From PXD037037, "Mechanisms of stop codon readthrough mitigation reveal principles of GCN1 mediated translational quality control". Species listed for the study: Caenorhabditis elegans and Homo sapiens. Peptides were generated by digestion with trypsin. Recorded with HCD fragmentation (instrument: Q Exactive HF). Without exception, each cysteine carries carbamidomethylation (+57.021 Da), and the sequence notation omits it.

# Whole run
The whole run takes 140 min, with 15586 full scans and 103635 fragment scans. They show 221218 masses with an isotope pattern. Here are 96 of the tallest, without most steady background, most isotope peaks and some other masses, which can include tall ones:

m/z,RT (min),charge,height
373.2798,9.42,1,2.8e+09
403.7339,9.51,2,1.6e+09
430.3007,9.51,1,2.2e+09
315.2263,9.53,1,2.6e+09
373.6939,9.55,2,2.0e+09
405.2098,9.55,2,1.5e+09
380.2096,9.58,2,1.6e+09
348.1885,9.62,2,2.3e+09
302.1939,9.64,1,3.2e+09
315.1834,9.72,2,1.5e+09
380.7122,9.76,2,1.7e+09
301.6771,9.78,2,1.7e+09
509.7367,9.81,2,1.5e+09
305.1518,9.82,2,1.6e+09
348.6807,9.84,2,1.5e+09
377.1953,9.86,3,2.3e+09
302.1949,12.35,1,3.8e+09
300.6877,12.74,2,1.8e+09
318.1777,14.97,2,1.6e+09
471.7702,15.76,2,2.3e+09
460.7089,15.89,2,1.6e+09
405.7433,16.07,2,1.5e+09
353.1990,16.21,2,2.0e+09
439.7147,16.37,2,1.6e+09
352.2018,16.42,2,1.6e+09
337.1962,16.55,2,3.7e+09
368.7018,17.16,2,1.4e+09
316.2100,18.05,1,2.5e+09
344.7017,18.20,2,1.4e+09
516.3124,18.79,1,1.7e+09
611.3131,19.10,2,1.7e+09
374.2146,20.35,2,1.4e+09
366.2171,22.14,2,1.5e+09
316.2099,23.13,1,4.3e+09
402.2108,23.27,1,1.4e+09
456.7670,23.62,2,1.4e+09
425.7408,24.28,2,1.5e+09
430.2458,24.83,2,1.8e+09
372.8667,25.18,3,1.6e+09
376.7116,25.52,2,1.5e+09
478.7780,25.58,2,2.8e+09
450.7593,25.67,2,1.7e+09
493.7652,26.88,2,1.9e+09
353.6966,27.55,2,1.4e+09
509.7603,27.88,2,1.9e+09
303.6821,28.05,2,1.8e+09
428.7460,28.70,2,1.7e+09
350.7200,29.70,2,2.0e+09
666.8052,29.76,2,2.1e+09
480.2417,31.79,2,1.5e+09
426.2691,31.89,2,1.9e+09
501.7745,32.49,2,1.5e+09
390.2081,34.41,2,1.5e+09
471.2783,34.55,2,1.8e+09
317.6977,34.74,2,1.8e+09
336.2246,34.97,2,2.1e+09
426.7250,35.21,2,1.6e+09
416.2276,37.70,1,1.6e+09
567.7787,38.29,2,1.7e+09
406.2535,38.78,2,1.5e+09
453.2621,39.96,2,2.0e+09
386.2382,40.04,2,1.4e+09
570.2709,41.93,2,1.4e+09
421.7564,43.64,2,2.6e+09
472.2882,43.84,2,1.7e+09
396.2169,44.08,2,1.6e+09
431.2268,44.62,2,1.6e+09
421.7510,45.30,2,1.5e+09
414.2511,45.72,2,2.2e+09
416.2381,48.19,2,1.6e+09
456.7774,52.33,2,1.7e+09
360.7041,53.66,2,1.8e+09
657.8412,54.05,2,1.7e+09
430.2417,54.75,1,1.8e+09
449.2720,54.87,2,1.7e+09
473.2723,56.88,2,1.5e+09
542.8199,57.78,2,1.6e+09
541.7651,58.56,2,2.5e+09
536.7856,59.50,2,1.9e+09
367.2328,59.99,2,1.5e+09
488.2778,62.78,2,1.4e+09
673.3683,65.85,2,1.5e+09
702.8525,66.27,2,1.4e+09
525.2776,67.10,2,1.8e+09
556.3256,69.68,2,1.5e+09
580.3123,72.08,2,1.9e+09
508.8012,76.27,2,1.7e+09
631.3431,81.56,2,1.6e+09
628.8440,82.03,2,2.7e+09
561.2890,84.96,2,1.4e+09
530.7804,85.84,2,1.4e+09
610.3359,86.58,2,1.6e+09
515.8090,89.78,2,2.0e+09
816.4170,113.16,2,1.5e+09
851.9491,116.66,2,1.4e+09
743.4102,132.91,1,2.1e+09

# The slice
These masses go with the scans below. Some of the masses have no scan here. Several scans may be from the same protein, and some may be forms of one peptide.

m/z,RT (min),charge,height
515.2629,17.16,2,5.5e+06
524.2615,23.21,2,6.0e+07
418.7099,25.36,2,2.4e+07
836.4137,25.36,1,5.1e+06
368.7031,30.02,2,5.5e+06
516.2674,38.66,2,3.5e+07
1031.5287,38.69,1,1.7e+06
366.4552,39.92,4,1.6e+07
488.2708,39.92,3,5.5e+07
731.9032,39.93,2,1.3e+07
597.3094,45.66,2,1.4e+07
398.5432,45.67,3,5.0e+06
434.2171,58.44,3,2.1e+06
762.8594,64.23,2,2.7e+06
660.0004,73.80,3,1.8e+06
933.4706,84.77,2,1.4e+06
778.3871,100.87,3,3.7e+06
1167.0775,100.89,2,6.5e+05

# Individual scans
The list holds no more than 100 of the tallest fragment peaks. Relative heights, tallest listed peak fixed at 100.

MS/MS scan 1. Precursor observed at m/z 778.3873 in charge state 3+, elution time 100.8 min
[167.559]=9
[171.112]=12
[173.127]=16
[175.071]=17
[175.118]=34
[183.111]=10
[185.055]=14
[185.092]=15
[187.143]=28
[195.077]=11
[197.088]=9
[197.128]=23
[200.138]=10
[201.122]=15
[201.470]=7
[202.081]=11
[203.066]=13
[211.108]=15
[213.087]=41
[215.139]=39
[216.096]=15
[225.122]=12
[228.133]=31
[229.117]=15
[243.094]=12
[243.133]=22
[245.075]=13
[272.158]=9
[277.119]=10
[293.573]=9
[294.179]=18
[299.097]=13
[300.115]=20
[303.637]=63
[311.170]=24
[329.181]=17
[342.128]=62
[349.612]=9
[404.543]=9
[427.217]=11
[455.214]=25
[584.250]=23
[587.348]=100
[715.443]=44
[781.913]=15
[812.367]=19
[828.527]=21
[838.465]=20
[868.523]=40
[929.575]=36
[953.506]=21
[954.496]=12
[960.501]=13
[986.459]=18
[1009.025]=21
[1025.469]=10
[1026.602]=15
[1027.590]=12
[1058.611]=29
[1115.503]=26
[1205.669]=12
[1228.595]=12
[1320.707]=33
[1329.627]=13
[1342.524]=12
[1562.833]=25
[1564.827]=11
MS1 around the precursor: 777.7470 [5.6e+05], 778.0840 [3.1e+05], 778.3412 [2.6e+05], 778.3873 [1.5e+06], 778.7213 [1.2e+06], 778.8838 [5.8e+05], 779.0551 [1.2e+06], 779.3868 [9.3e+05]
First choice: DSNPDEIEIDFETLKPTTLR 0.99
Source protein: Bromodomain-containing protein 3 (BRD3, Q15059, Homo sapiens)
Fragment ions:
175.071 a(2)
175.118 y(1)
185.055 b(2)-H2O
203.066 b(2)
294.179 y(5)^2
299.097 b(3)-H2O
342.128 int. PDE
455.214 int. PDEI
584.250 int. PDEIE
587.348 y(5)
715.443 y(6)
781.913 y(13)^2
828.527 y(7)
838.465 y(14)^2
929.575 y(8)
960.501 y(16)^2
1009.025 y(17)^2
1058.611 y(9)
1205.669 y(10)
1320.707 y(11)
1562.833 y(13)

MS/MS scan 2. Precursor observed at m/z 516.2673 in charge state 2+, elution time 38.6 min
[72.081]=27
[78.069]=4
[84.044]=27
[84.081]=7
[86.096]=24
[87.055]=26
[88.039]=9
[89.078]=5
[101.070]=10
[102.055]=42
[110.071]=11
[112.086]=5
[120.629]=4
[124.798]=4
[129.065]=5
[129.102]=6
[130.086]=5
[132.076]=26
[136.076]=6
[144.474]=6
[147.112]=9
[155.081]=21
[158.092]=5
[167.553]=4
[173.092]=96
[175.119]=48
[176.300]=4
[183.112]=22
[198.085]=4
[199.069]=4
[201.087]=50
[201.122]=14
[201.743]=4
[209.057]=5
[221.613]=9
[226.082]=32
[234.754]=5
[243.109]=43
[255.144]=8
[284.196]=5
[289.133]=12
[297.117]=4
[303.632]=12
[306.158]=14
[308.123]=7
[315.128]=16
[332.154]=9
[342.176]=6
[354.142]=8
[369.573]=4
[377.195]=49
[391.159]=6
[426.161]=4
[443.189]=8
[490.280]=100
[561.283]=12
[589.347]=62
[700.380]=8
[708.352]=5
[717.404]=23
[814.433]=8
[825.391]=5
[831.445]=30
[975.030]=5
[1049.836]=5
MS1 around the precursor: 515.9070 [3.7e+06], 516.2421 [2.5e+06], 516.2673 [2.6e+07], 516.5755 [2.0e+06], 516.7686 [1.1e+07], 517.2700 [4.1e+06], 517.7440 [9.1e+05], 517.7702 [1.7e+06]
First choice: AENQVLAMR 0.99
Source protein: B-cell receptor-associated protein 31 (BCAP31, P51572, Homo sapiens)
Fragment ions:
72.081 V immonium
84.044 E-H2O immonium
86.096 L/I immonium
87.055 N immonium
101.070 Q immonium
102.055 E immonium
112.086 R-NH3 immonium
158.092 y(1)-NH3
173.092 a(2)
175.119 y(1)
201.087 b(2)
243.109 int. NQ
284.196 int. VLA
289.133 y(2)-NH3
297.117 b(3)-H2O
306.158 y(2)
315.128 b(3)
342.176 int. NQV
377.195 y(3)
426.161 b(4)-NH3
443.189 b(4)
490.280 y(4)
589.347 y(5)
700.380 y(6)-NH3
717.404 y(6)
831.445 y(7)

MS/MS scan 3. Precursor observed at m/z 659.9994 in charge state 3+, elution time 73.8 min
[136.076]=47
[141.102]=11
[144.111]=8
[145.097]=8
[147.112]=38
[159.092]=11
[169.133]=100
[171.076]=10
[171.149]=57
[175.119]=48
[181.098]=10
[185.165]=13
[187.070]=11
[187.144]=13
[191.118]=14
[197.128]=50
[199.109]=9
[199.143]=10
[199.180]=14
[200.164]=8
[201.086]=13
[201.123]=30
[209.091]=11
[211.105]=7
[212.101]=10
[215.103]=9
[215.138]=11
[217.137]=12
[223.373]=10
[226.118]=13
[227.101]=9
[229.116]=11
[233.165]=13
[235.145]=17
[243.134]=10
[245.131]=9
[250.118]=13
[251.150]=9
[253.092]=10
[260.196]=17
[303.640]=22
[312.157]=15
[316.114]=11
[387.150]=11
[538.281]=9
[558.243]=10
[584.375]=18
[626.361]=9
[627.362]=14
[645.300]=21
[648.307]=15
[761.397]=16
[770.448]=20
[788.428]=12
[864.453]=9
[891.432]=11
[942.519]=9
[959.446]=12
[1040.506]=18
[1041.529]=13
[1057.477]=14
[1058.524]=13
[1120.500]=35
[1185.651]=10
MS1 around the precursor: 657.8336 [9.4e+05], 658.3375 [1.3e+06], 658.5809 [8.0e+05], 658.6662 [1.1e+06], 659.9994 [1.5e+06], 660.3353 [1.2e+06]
First choice: PVDAEALELHDYHDIIK 0.99
Source protein: Bromodomain-containing protein 3 (BRD3, Q15059, Homo sapiens)
Fragment ions:
136.076 Y immonium
147.112 y(1)
169.133 a(2)
187.144 y(3)^2
197.128 b(2)
260.196 y(2)
312.157 b(3)
316.114 int. DAE
387.150 int. DAEA
538.281 b(10)^2
788.428 y(6)
891.432 y(15)^2
1040.506 y(8)

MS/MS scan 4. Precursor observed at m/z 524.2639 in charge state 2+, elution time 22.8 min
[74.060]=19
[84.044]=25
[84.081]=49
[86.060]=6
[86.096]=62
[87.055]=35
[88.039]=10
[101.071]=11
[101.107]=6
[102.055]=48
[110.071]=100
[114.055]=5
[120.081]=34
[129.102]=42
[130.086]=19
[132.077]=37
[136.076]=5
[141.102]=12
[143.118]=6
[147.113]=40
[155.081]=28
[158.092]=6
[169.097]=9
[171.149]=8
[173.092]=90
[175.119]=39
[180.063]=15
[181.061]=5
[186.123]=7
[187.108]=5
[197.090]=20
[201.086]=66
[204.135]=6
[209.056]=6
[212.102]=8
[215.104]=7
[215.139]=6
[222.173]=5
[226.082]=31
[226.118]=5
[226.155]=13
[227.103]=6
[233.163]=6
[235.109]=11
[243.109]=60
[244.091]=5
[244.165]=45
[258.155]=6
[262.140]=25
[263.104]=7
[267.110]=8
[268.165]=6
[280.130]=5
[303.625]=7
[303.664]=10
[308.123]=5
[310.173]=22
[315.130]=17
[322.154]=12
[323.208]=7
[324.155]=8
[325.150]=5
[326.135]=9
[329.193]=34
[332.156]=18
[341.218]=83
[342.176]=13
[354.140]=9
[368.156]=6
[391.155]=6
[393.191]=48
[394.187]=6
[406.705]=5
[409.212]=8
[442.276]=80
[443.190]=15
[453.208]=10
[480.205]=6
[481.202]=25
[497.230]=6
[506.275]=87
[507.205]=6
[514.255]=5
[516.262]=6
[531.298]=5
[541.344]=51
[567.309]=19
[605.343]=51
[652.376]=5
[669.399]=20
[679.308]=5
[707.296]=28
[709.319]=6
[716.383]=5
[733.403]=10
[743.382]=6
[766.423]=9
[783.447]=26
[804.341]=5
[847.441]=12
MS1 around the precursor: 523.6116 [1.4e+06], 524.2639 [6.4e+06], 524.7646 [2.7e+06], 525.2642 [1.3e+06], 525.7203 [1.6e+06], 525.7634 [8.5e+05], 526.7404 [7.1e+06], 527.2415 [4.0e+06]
Against scan 2, this peptide measures about 15.99 Da heavier. Recurring here: scan 2's b(2), b(3), b(4) and y(1). Moved by the same mass: scan 2's y(2) to 322.154, y(3) to 393.191, y(4) to 506.275, y(5) to 605.343, y(6) to 733.403.
First choice: AENQVLAM[+15.9949]R 0.99
Source protein: B-cell receptor-associated protein 31 (BCAP31, P51572, Homo sapiens)
Fragment ions:
84.044 E-H2O immonium
86.096 L/I immonium
87.055 N immonium
101.071 Q immonium
102.055 E immonium
158.092 y(1)-NH3
173.092 a(2)
175.119 y(1)
201.086 b(2)
258.155 y(2)-CH4SO
315.130 b(3)
322.154 y(2)
329.193 y(3)-CH4SO
341.218 int. QVL
342.176 int. NQV
393.191 y(3)
442.276 y(4)-CH4SO
443.190 b(4)
506.275 y(4)
541.344 y(5)-CH4SO
605.343 y(5)
669.399 y(6)-CH4SO
733.403 y(6)
783.447 y(7)-CH4SO
847.441 y(7)

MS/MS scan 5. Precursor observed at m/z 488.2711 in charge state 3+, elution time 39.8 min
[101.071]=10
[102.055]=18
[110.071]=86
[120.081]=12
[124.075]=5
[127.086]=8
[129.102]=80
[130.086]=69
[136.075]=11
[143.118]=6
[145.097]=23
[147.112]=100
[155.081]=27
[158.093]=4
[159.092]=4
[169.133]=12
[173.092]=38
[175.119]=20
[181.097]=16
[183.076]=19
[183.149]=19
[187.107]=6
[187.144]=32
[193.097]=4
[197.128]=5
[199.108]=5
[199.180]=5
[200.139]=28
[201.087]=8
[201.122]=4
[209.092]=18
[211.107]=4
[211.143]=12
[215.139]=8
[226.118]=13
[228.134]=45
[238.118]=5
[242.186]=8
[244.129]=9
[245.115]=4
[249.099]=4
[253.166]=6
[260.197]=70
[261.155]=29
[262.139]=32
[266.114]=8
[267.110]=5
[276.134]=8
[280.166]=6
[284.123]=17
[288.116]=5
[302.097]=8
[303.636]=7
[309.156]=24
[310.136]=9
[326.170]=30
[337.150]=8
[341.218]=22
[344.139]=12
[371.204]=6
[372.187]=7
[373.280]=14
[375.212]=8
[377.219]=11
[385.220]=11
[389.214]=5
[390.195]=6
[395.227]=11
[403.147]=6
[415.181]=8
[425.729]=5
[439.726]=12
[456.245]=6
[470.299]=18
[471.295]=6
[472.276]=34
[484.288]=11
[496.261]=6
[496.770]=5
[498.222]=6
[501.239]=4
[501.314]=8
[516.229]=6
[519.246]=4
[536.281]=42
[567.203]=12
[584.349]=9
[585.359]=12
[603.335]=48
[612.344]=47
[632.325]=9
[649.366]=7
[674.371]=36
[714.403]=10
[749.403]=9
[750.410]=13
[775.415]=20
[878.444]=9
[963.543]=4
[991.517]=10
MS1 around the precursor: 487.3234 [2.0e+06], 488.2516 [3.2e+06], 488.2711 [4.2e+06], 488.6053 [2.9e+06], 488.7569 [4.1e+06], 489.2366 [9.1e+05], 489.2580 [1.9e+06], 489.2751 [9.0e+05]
First choice: IRDVQHELPLDK 0.99
Source protein: Complex I intermediate-associated protein 30, mitochondrial (NDUFAF1, Q9Y375, Homo sapiens)
Fragment ions:
101.071 Q immonium
102.055 E immonium
110.071 H immonium
127.086 b(2)-NH3^2
129.102 y(1)-H2O
130.086 y(1)-NH3
147.112 y(1)
244.129 y(2)-H2O
245.115 y(2)-NH3
253.166 b(2)-NH3
262.139 y(2)
326.170 int. PLD
371.204 int. RDV
385.220 b(3)
439.726 b(7)^2
472.276 y(4)
484.288 b(4)
496.261 b(8)^2
536.281 b(9)-NH3^2
584.349 a(5)
585.359 y(5)
612.344 b(5)
714.403 y(6)
749.403 b(6)
878.444 b(7)
991.517 b(8)

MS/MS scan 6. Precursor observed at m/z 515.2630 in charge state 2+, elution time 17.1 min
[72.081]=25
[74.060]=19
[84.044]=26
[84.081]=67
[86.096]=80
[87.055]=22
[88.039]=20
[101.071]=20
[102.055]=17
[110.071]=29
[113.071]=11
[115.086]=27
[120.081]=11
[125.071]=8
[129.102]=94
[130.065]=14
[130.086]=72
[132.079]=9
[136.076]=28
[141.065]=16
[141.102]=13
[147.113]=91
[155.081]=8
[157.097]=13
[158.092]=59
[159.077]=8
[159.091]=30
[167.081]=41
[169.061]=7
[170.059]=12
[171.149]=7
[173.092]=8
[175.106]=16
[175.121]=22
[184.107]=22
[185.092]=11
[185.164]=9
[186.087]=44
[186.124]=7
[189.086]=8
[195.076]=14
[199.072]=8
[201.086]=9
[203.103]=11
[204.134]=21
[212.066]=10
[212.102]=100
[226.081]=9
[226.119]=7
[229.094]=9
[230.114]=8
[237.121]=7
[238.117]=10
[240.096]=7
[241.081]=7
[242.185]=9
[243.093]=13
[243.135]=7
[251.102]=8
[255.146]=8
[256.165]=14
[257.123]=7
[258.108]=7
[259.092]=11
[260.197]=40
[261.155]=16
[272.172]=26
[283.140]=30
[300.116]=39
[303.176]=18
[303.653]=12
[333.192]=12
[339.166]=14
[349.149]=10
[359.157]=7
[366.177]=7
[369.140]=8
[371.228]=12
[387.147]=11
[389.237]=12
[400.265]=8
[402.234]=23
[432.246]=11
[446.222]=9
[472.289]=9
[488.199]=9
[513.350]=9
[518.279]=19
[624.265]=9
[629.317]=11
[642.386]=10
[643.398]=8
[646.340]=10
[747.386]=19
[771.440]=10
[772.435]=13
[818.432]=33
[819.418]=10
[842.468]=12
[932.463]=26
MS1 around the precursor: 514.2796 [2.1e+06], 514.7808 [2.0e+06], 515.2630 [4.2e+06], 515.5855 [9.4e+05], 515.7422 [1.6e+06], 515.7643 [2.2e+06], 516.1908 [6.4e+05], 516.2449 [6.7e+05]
First choice: PNATQEELK 0.99
Source protein: DnaJ homolog subfamily A member 1 (DNAJA1, P31689, Homo sapiens)
Fragment ions:
74.060 T immonium
84.044 E-H2O immonium
84.081 K-NH3 immonium
86.096 L/I immonium
87.055 N immonium
101.071 Q immonium
102.055 E immonium
129.102 y(1)-H2O
130.086 y(1)-NH3
147.113 y(1)
184.107 a(2)
195.076 b(2)-NH3
212.102 b(2)
242.185 y(2)-H2O
255.146 a(3)
260.197 y(2)
283.140 b(3)
359.157 int. TQE
366.177 b(4)-H2O
369.140 int. QEE-H2O
371.228 y(3)-H2O
387.147 int. QEE
389.237 y(3)
488.199 int. TQEE
518.279 y(4)
624.265 b(6)-NH3
629.317 y(5)-NH3
646.340 y(5)
747.386 y(6)
818.432 y(7)
932.463 y(8)

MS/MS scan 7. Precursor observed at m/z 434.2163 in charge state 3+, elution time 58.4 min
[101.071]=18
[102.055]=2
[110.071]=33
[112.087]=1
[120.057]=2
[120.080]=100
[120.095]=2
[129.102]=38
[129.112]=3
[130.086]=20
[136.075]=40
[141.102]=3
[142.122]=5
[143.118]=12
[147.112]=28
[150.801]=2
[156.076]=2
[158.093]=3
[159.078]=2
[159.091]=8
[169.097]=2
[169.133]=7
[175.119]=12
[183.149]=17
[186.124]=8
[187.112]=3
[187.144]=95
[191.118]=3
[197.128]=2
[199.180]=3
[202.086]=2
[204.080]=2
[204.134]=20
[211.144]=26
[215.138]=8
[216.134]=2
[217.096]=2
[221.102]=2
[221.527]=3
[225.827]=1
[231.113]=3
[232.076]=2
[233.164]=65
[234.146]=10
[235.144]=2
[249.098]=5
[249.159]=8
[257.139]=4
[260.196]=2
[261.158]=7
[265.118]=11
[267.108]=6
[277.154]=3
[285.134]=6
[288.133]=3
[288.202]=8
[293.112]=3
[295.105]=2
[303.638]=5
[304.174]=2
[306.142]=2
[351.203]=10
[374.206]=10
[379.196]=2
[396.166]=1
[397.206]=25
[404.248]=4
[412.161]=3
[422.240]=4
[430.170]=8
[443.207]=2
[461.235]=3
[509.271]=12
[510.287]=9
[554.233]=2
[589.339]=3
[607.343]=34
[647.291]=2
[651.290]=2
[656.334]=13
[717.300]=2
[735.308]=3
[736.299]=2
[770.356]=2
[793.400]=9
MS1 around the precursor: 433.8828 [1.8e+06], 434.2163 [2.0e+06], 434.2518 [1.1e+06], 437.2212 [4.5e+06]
First choice: TLYEHFSAFGK at M+1 0.99
Source protein: Polyadenylate-binding protein 4-like (PABPC4L, P0CB38, Homo sapiens)
Fragment ions:
102.055 E immonium
110.071 H immonium
120.080 F immonium
129.102 y(1)-H2O
130.086 y(1)-NH3
136.075 Y immonium
147.112 y(1)
159.078 int. SA
186.124 y(2)-H2O
187.144 a(2)
197.128 b(2)-H2O
204.134 y(2)
215.138 b(2)
249.098 int. EH-H2O
249.159 int. LY-CO
257.139 int. HF-CO
265.118 int. YE-CO
267.108 int. EH
277.154 int. LY
285.134 int. HF
288.133 int. FSA-H2O
293.112 int. YE
306.142 int. FSA
351.203 y(3)
397.206 y(7)^2
412.161 int. YEH-H2O
422.240 y(4)
430.170 int. YEH
509.271 y(5)
656.334 y(6)
793.400 y(7)

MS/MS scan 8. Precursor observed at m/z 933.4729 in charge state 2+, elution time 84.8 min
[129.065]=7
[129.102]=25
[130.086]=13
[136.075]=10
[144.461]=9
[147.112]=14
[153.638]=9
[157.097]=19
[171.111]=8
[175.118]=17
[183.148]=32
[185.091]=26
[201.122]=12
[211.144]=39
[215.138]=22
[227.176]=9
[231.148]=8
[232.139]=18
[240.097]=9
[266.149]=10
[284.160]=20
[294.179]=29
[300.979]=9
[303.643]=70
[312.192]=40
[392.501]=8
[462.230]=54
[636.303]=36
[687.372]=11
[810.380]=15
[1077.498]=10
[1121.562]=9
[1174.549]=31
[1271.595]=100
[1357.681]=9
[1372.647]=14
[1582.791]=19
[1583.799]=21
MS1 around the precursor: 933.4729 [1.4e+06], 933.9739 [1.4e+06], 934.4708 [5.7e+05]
First choice: SPVPLTPPGCVALDTRAD 0.90
Source protein: Mpv17-like protein 2 (MPV17L2, Q567V2, Homo sapiens)
Fragment ions:
157.097 a(2)
171.111 int. VA
183.148 int. PL-CO
185.091 b(2)
211.144 int. PL
215.138 int. LT
266.149 b(3)-H2O
284.160 b(3)
294.179 int. PVP
312.192 int. PLT
462.230 y(4)
636.303 y(12)^2
1077.498 y(10)
1174.549 y(11)
1271.595 y(12)
1372.647 y(13)
1582.791 y(15)
1583.799 y(15) M+1

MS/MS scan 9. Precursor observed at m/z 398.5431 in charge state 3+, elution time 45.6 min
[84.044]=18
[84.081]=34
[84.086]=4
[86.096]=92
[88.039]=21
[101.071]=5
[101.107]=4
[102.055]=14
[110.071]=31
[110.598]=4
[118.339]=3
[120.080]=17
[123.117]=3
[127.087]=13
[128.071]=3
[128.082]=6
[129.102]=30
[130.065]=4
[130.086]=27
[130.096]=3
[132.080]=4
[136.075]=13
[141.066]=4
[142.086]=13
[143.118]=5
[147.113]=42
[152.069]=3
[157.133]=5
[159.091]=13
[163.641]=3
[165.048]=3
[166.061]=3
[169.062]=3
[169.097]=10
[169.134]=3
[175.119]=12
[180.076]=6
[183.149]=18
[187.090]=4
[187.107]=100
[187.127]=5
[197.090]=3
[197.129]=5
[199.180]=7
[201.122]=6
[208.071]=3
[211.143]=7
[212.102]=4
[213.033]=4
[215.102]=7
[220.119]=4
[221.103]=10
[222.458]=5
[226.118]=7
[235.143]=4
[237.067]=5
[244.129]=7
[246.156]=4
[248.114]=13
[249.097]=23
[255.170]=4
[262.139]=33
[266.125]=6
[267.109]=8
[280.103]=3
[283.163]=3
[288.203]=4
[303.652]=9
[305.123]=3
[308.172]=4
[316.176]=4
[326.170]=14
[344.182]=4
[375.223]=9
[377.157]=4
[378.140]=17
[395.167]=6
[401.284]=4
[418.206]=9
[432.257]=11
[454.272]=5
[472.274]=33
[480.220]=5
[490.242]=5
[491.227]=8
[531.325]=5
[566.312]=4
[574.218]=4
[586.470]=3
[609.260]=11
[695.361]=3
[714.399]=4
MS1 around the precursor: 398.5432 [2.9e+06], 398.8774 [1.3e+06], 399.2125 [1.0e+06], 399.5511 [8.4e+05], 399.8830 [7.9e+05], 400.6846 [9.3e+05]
Relative to scan 5, this peptide measures about 269.18 Da lighter. Recurring here: that scan's y(1), y(2), y(4) and y(6). Moved by the same mass: that scan's b(4) to 215.102 (b(2) here), b(6) to 480.220 (b(4) here), b(7) to 609.260 (b(5) here).
First choice: DVQHELPLDK 0.99
Source protein: Complex I intermediate-associated protein 30, mitochondrial (NDUFAF1, Q9Y375, Homo sapiens)
Fragment ions:
84.044 E-H2O immonium
84.081 K-NH3 immonium
86.096 L/I immonium
88.039 a(1)
101.071 Q immonium
101.107 K immonium
102.055 E immonium
110.071 H immonium
129.102 y(1)-H2O
130.086 y(1)-NH3
147.113 y(1)
183.149 int. LP-CO
187.107 a(2)
197.090 b(2)-H2O
211.143 int. LP
215.102 b(2)
244.129 y(2)-H2O
249.097 int. HE-H2O
262.139 y(2)
266.125 int. QH
267.109 int. HE
326.170 int. PLD
375.223 y(3)
377.157 int. QHE-H2O
395.167 int. QHE
472.274 y(4)
480.220 b(4)
609.260 b(5)
714.399 y(6)

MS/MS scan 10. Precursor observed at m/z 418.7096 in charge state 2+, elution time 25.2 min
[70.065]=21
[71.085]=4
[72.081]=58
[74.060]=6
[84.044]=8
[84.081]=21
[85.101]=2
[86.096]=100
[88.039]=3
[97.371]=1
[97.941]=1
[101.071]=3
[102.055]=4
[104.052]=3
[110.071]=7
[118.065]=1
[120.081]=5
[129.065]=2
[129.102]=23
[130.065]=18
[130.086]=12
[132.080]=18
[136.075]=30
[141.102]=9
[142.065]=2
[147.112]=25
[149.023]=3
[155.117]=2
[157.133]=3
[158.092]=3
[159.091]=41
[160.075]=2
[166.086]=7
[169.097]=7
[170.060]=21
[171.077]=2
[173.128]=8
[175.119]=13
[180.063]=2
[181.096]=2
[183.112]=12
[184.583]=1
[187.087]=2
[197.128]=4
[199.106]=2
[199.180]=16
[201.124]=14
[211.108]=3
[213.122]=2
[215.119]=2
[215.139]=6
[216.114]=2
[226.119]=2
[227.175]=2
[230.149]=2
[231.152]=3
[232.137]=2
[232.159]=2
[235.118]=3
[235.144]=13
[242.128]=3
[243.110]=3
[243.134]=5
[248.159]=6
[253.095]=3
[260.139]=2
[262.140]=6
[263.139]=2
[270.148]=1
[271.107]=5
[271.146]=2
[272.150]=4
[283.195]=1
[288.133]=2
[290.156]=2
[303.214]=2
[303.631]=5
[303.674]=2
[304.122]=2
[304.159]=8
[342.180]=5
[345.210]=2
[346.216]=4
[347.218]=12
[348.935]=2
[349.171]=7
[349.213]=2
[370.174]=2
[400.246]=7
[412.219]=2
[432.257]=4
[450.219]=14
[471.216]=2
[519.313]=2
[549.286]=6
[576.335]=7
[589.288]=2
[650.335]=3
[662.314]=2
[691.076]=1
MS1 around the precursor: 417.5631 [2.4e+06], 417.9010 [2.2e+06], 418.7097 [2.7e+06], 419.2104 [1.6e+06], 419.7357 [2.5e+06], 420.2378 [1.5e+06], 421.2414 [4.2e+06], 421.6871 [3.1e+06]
First choice: WTVTSDK 0.99
Source protein: Complex I intermediate-associated protein 30, mitochondrial (NDUFAF1, Q9Y375, Homo sapiens)
Fragment ions:
72.081 V immonium
74.060 T immonium
84.081 K-NH3 immonium
88.039 D immonium
129.102 y(1)-H2O
130.086 y(1)-NH3
147.112 y(1)
159.091 W immonium
260.139 a(2)
262.140 y(2)
288.133 b(2)
349.171 y(3)
450.219 y(4)
549.286 y(5)
650.335 y(6)

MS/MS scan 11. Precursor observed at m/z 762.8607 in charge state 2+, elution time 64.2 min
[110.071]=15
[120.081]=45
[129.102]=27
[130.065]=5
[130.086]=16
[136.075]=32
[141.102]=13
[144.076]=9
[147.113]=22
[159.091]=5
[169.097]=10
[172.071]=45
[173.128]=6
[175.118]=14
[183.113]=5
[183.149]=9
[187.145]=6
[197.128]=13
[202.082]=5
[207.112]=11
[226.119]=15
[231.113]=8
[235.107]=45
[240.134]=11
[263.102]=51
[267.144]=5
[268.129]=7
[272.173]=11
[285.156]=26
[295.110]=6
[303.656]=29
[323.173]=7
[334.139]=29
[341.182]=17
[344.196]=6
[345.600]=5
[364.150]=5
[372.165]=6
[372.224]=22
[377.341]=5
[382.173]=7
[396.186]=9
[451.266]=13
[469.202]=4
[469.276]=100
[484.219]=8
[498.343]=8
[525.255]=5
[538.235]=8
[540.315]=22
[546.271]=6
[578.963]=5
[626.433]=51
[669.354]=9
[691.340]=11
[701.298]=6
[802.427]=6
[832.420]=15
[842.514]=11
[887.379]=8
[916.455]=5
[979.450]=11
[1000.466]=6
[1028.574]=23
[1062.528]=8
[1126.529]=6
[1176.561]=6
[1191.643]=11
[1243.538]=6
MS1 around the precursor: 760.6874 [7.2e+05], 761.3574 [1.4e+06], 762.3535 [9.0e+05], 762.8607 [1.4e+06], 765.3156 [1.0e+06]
First choice: NGLNFM[+15.9949]YEAPPGAK 0.99
Source protein: Corepressor interacting with RBPJ 1 (CIR1, Q86X95, Homo sapiens)
Fragment ions:
120.081 F immonium
129.102 y(1)-H2O
130.086 y(1)-NH3
136.075 Y immonium
144.076 a(2)
147.113 y(1)
172.071 b(2)
226.119 int. PGA
267.144 b(3)-H2O
268.129 b(3)-NH3
285.156 b(3)
323.173 int. APPG
364.150 int. YEA
372.224 y(4)
382.173 b(4)-NH3
469.276 y(5)
540.315 y(6)
546.271 b(5)
669.354 y(7)
832.420 y(8)
979.450 y(9)
1062.528 y(10)-CH4SO
1126.529 y(10)
1176.561 y(11)-CH4SO

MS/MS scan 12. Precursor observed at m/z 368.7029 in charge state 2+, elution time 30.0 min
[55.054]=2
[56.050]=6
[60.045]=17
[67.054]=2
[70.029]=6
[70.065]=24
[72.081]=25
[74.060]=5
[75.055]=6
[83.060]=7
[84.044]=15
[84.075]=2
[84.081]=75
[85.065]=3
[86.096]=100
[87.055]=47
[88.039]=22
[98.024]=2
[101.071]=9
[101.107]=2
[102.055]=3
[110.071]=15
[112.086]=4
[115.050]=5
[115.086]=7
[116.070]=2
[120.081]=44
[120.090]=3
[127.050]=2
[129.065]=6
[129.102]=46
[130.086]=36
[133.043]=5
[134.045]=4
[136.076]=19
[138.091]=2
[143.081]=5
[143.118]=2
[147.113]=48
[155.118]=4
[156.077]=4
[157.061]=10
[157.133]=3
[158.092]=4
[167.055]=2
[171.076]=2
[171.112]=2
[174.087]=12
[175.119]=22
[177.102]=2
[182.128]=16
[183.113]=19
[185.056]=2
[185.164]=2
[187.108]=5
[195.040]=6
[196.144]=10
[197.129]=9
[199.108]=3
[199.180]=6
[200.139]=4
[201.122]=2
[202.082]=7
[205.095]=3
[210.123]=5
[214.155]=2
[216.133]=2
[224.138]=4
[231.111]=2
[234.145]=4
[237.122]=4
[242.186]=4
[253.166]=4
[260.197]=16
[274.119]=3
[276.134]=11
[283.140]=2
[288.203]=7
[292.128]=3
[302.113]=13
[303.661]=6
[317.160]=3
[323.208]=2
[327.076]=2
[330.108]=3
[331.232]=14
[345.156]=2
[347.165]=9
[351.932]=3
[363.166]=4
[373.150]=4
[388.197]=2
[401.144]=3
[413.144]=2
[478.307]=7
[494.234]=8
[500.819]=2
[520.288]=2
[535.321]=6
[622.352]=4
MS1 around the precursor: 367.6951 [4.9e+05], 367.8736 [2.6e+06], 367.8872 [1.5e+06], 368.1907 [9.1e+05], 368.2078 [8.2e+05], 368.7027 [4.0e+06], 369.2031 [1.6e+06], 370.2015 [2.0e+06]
First choice: NSGFALK 0.99
Source protein: Corepressor interacting with RBPJ 1 (CIR1, Q86X95, Homo sapiens) (or a close relative)
Fragment ions:
60.045 S immonium
84.081 K-NH3 immonium
86.096 L/I immonium
87.055 a(1)
101.107 K immonium
120.081 F immonium
129.102 y(1)-H2O
130.086 y(1)-NH3
147.113 y(1)
174.087 a(2)
185.056 b(2)-NH3
202.082 b(2)
231.111 a(3)
242.186 y(2)-H2O
260.197 y(2)
274.119 int. SGF-H2O
276.134 int. GFA
292.128 int. SGF
331.232 y(3)
363.166 int. SGFA
478.307 y(4)
535.321 y(5)
622.352 y(6)

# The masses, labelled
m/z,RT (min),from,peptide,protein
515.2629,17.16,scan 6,PNATQEELK,DNAJA1
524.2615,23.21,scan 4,AENQVLAM[+15.9949]R,BCAP31
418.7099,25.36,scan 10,WTVTSDK,NDUFAF1
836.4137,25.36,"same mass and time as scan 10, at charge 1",WTVTSDK,NDUFAF1
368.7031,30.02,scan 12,NSGFALK,CIR1 (or a close relative)
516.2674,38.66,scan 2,AENQVLAMR,BCAP31
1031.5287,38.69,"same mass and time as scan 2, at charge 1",AENQVLAMR,BCAP31
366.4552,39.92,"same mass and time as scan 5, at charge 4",IRDVQHELPLDK,NDUFAF1
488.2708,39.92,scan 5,IRDVQHELPLDK,NDUFAF1
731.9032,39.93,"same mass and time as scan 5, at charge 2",IRDVQHELPLDK,NDUFAF1
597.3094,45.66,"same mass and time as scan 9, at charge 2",DVQHELPLDK,NDUFAF1
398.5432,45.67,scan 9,DVQHELPLDK,NDUFAF1
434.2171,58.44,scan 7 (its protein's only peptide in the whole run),TLYEHFSAFGK at M+1,PABPC4L (rests on one peptide)
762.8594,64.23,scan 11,NGLNFM[+15.9949]YEAPPGAK,CIR1
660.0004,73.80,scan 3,PVDAEALELHDYHDIIK,BRD3
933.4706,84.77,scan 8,SPVPLTPPGCVALDTRAD,MPV17L2
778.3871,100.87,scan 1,DSNPDEIEIDFETLKPTTLR,BRD3
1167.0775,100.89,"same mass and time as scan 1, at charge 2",DSNPDEIEIDFETLKPTTLR,BRD3

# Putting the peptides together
- Scans 1 and 3: 2 peptides of Bromodomain-containing protein 3 (BRD3, Q15059, Homo sapiens). These scans cover residues 337-353 and 608-627 of its 726 residues.
- Scans 5, 9 and 10: 3 peptides of Complex I intermediate-associated protein 30, mitochondrial (NDUFAF1, Q9Y375, Homo sapiens). These scans cover residues 136-142 and 267-278 of its 327 residues.
- Scans 11 and 12: 2 peptides of Corepressor interacting with RBPJ 1 (CIR1, Q86X95, Homo sapiens). These scans cover residues 66-79 and 176-182 of its 450 residues. 1 of the peptides could also come from a close relative.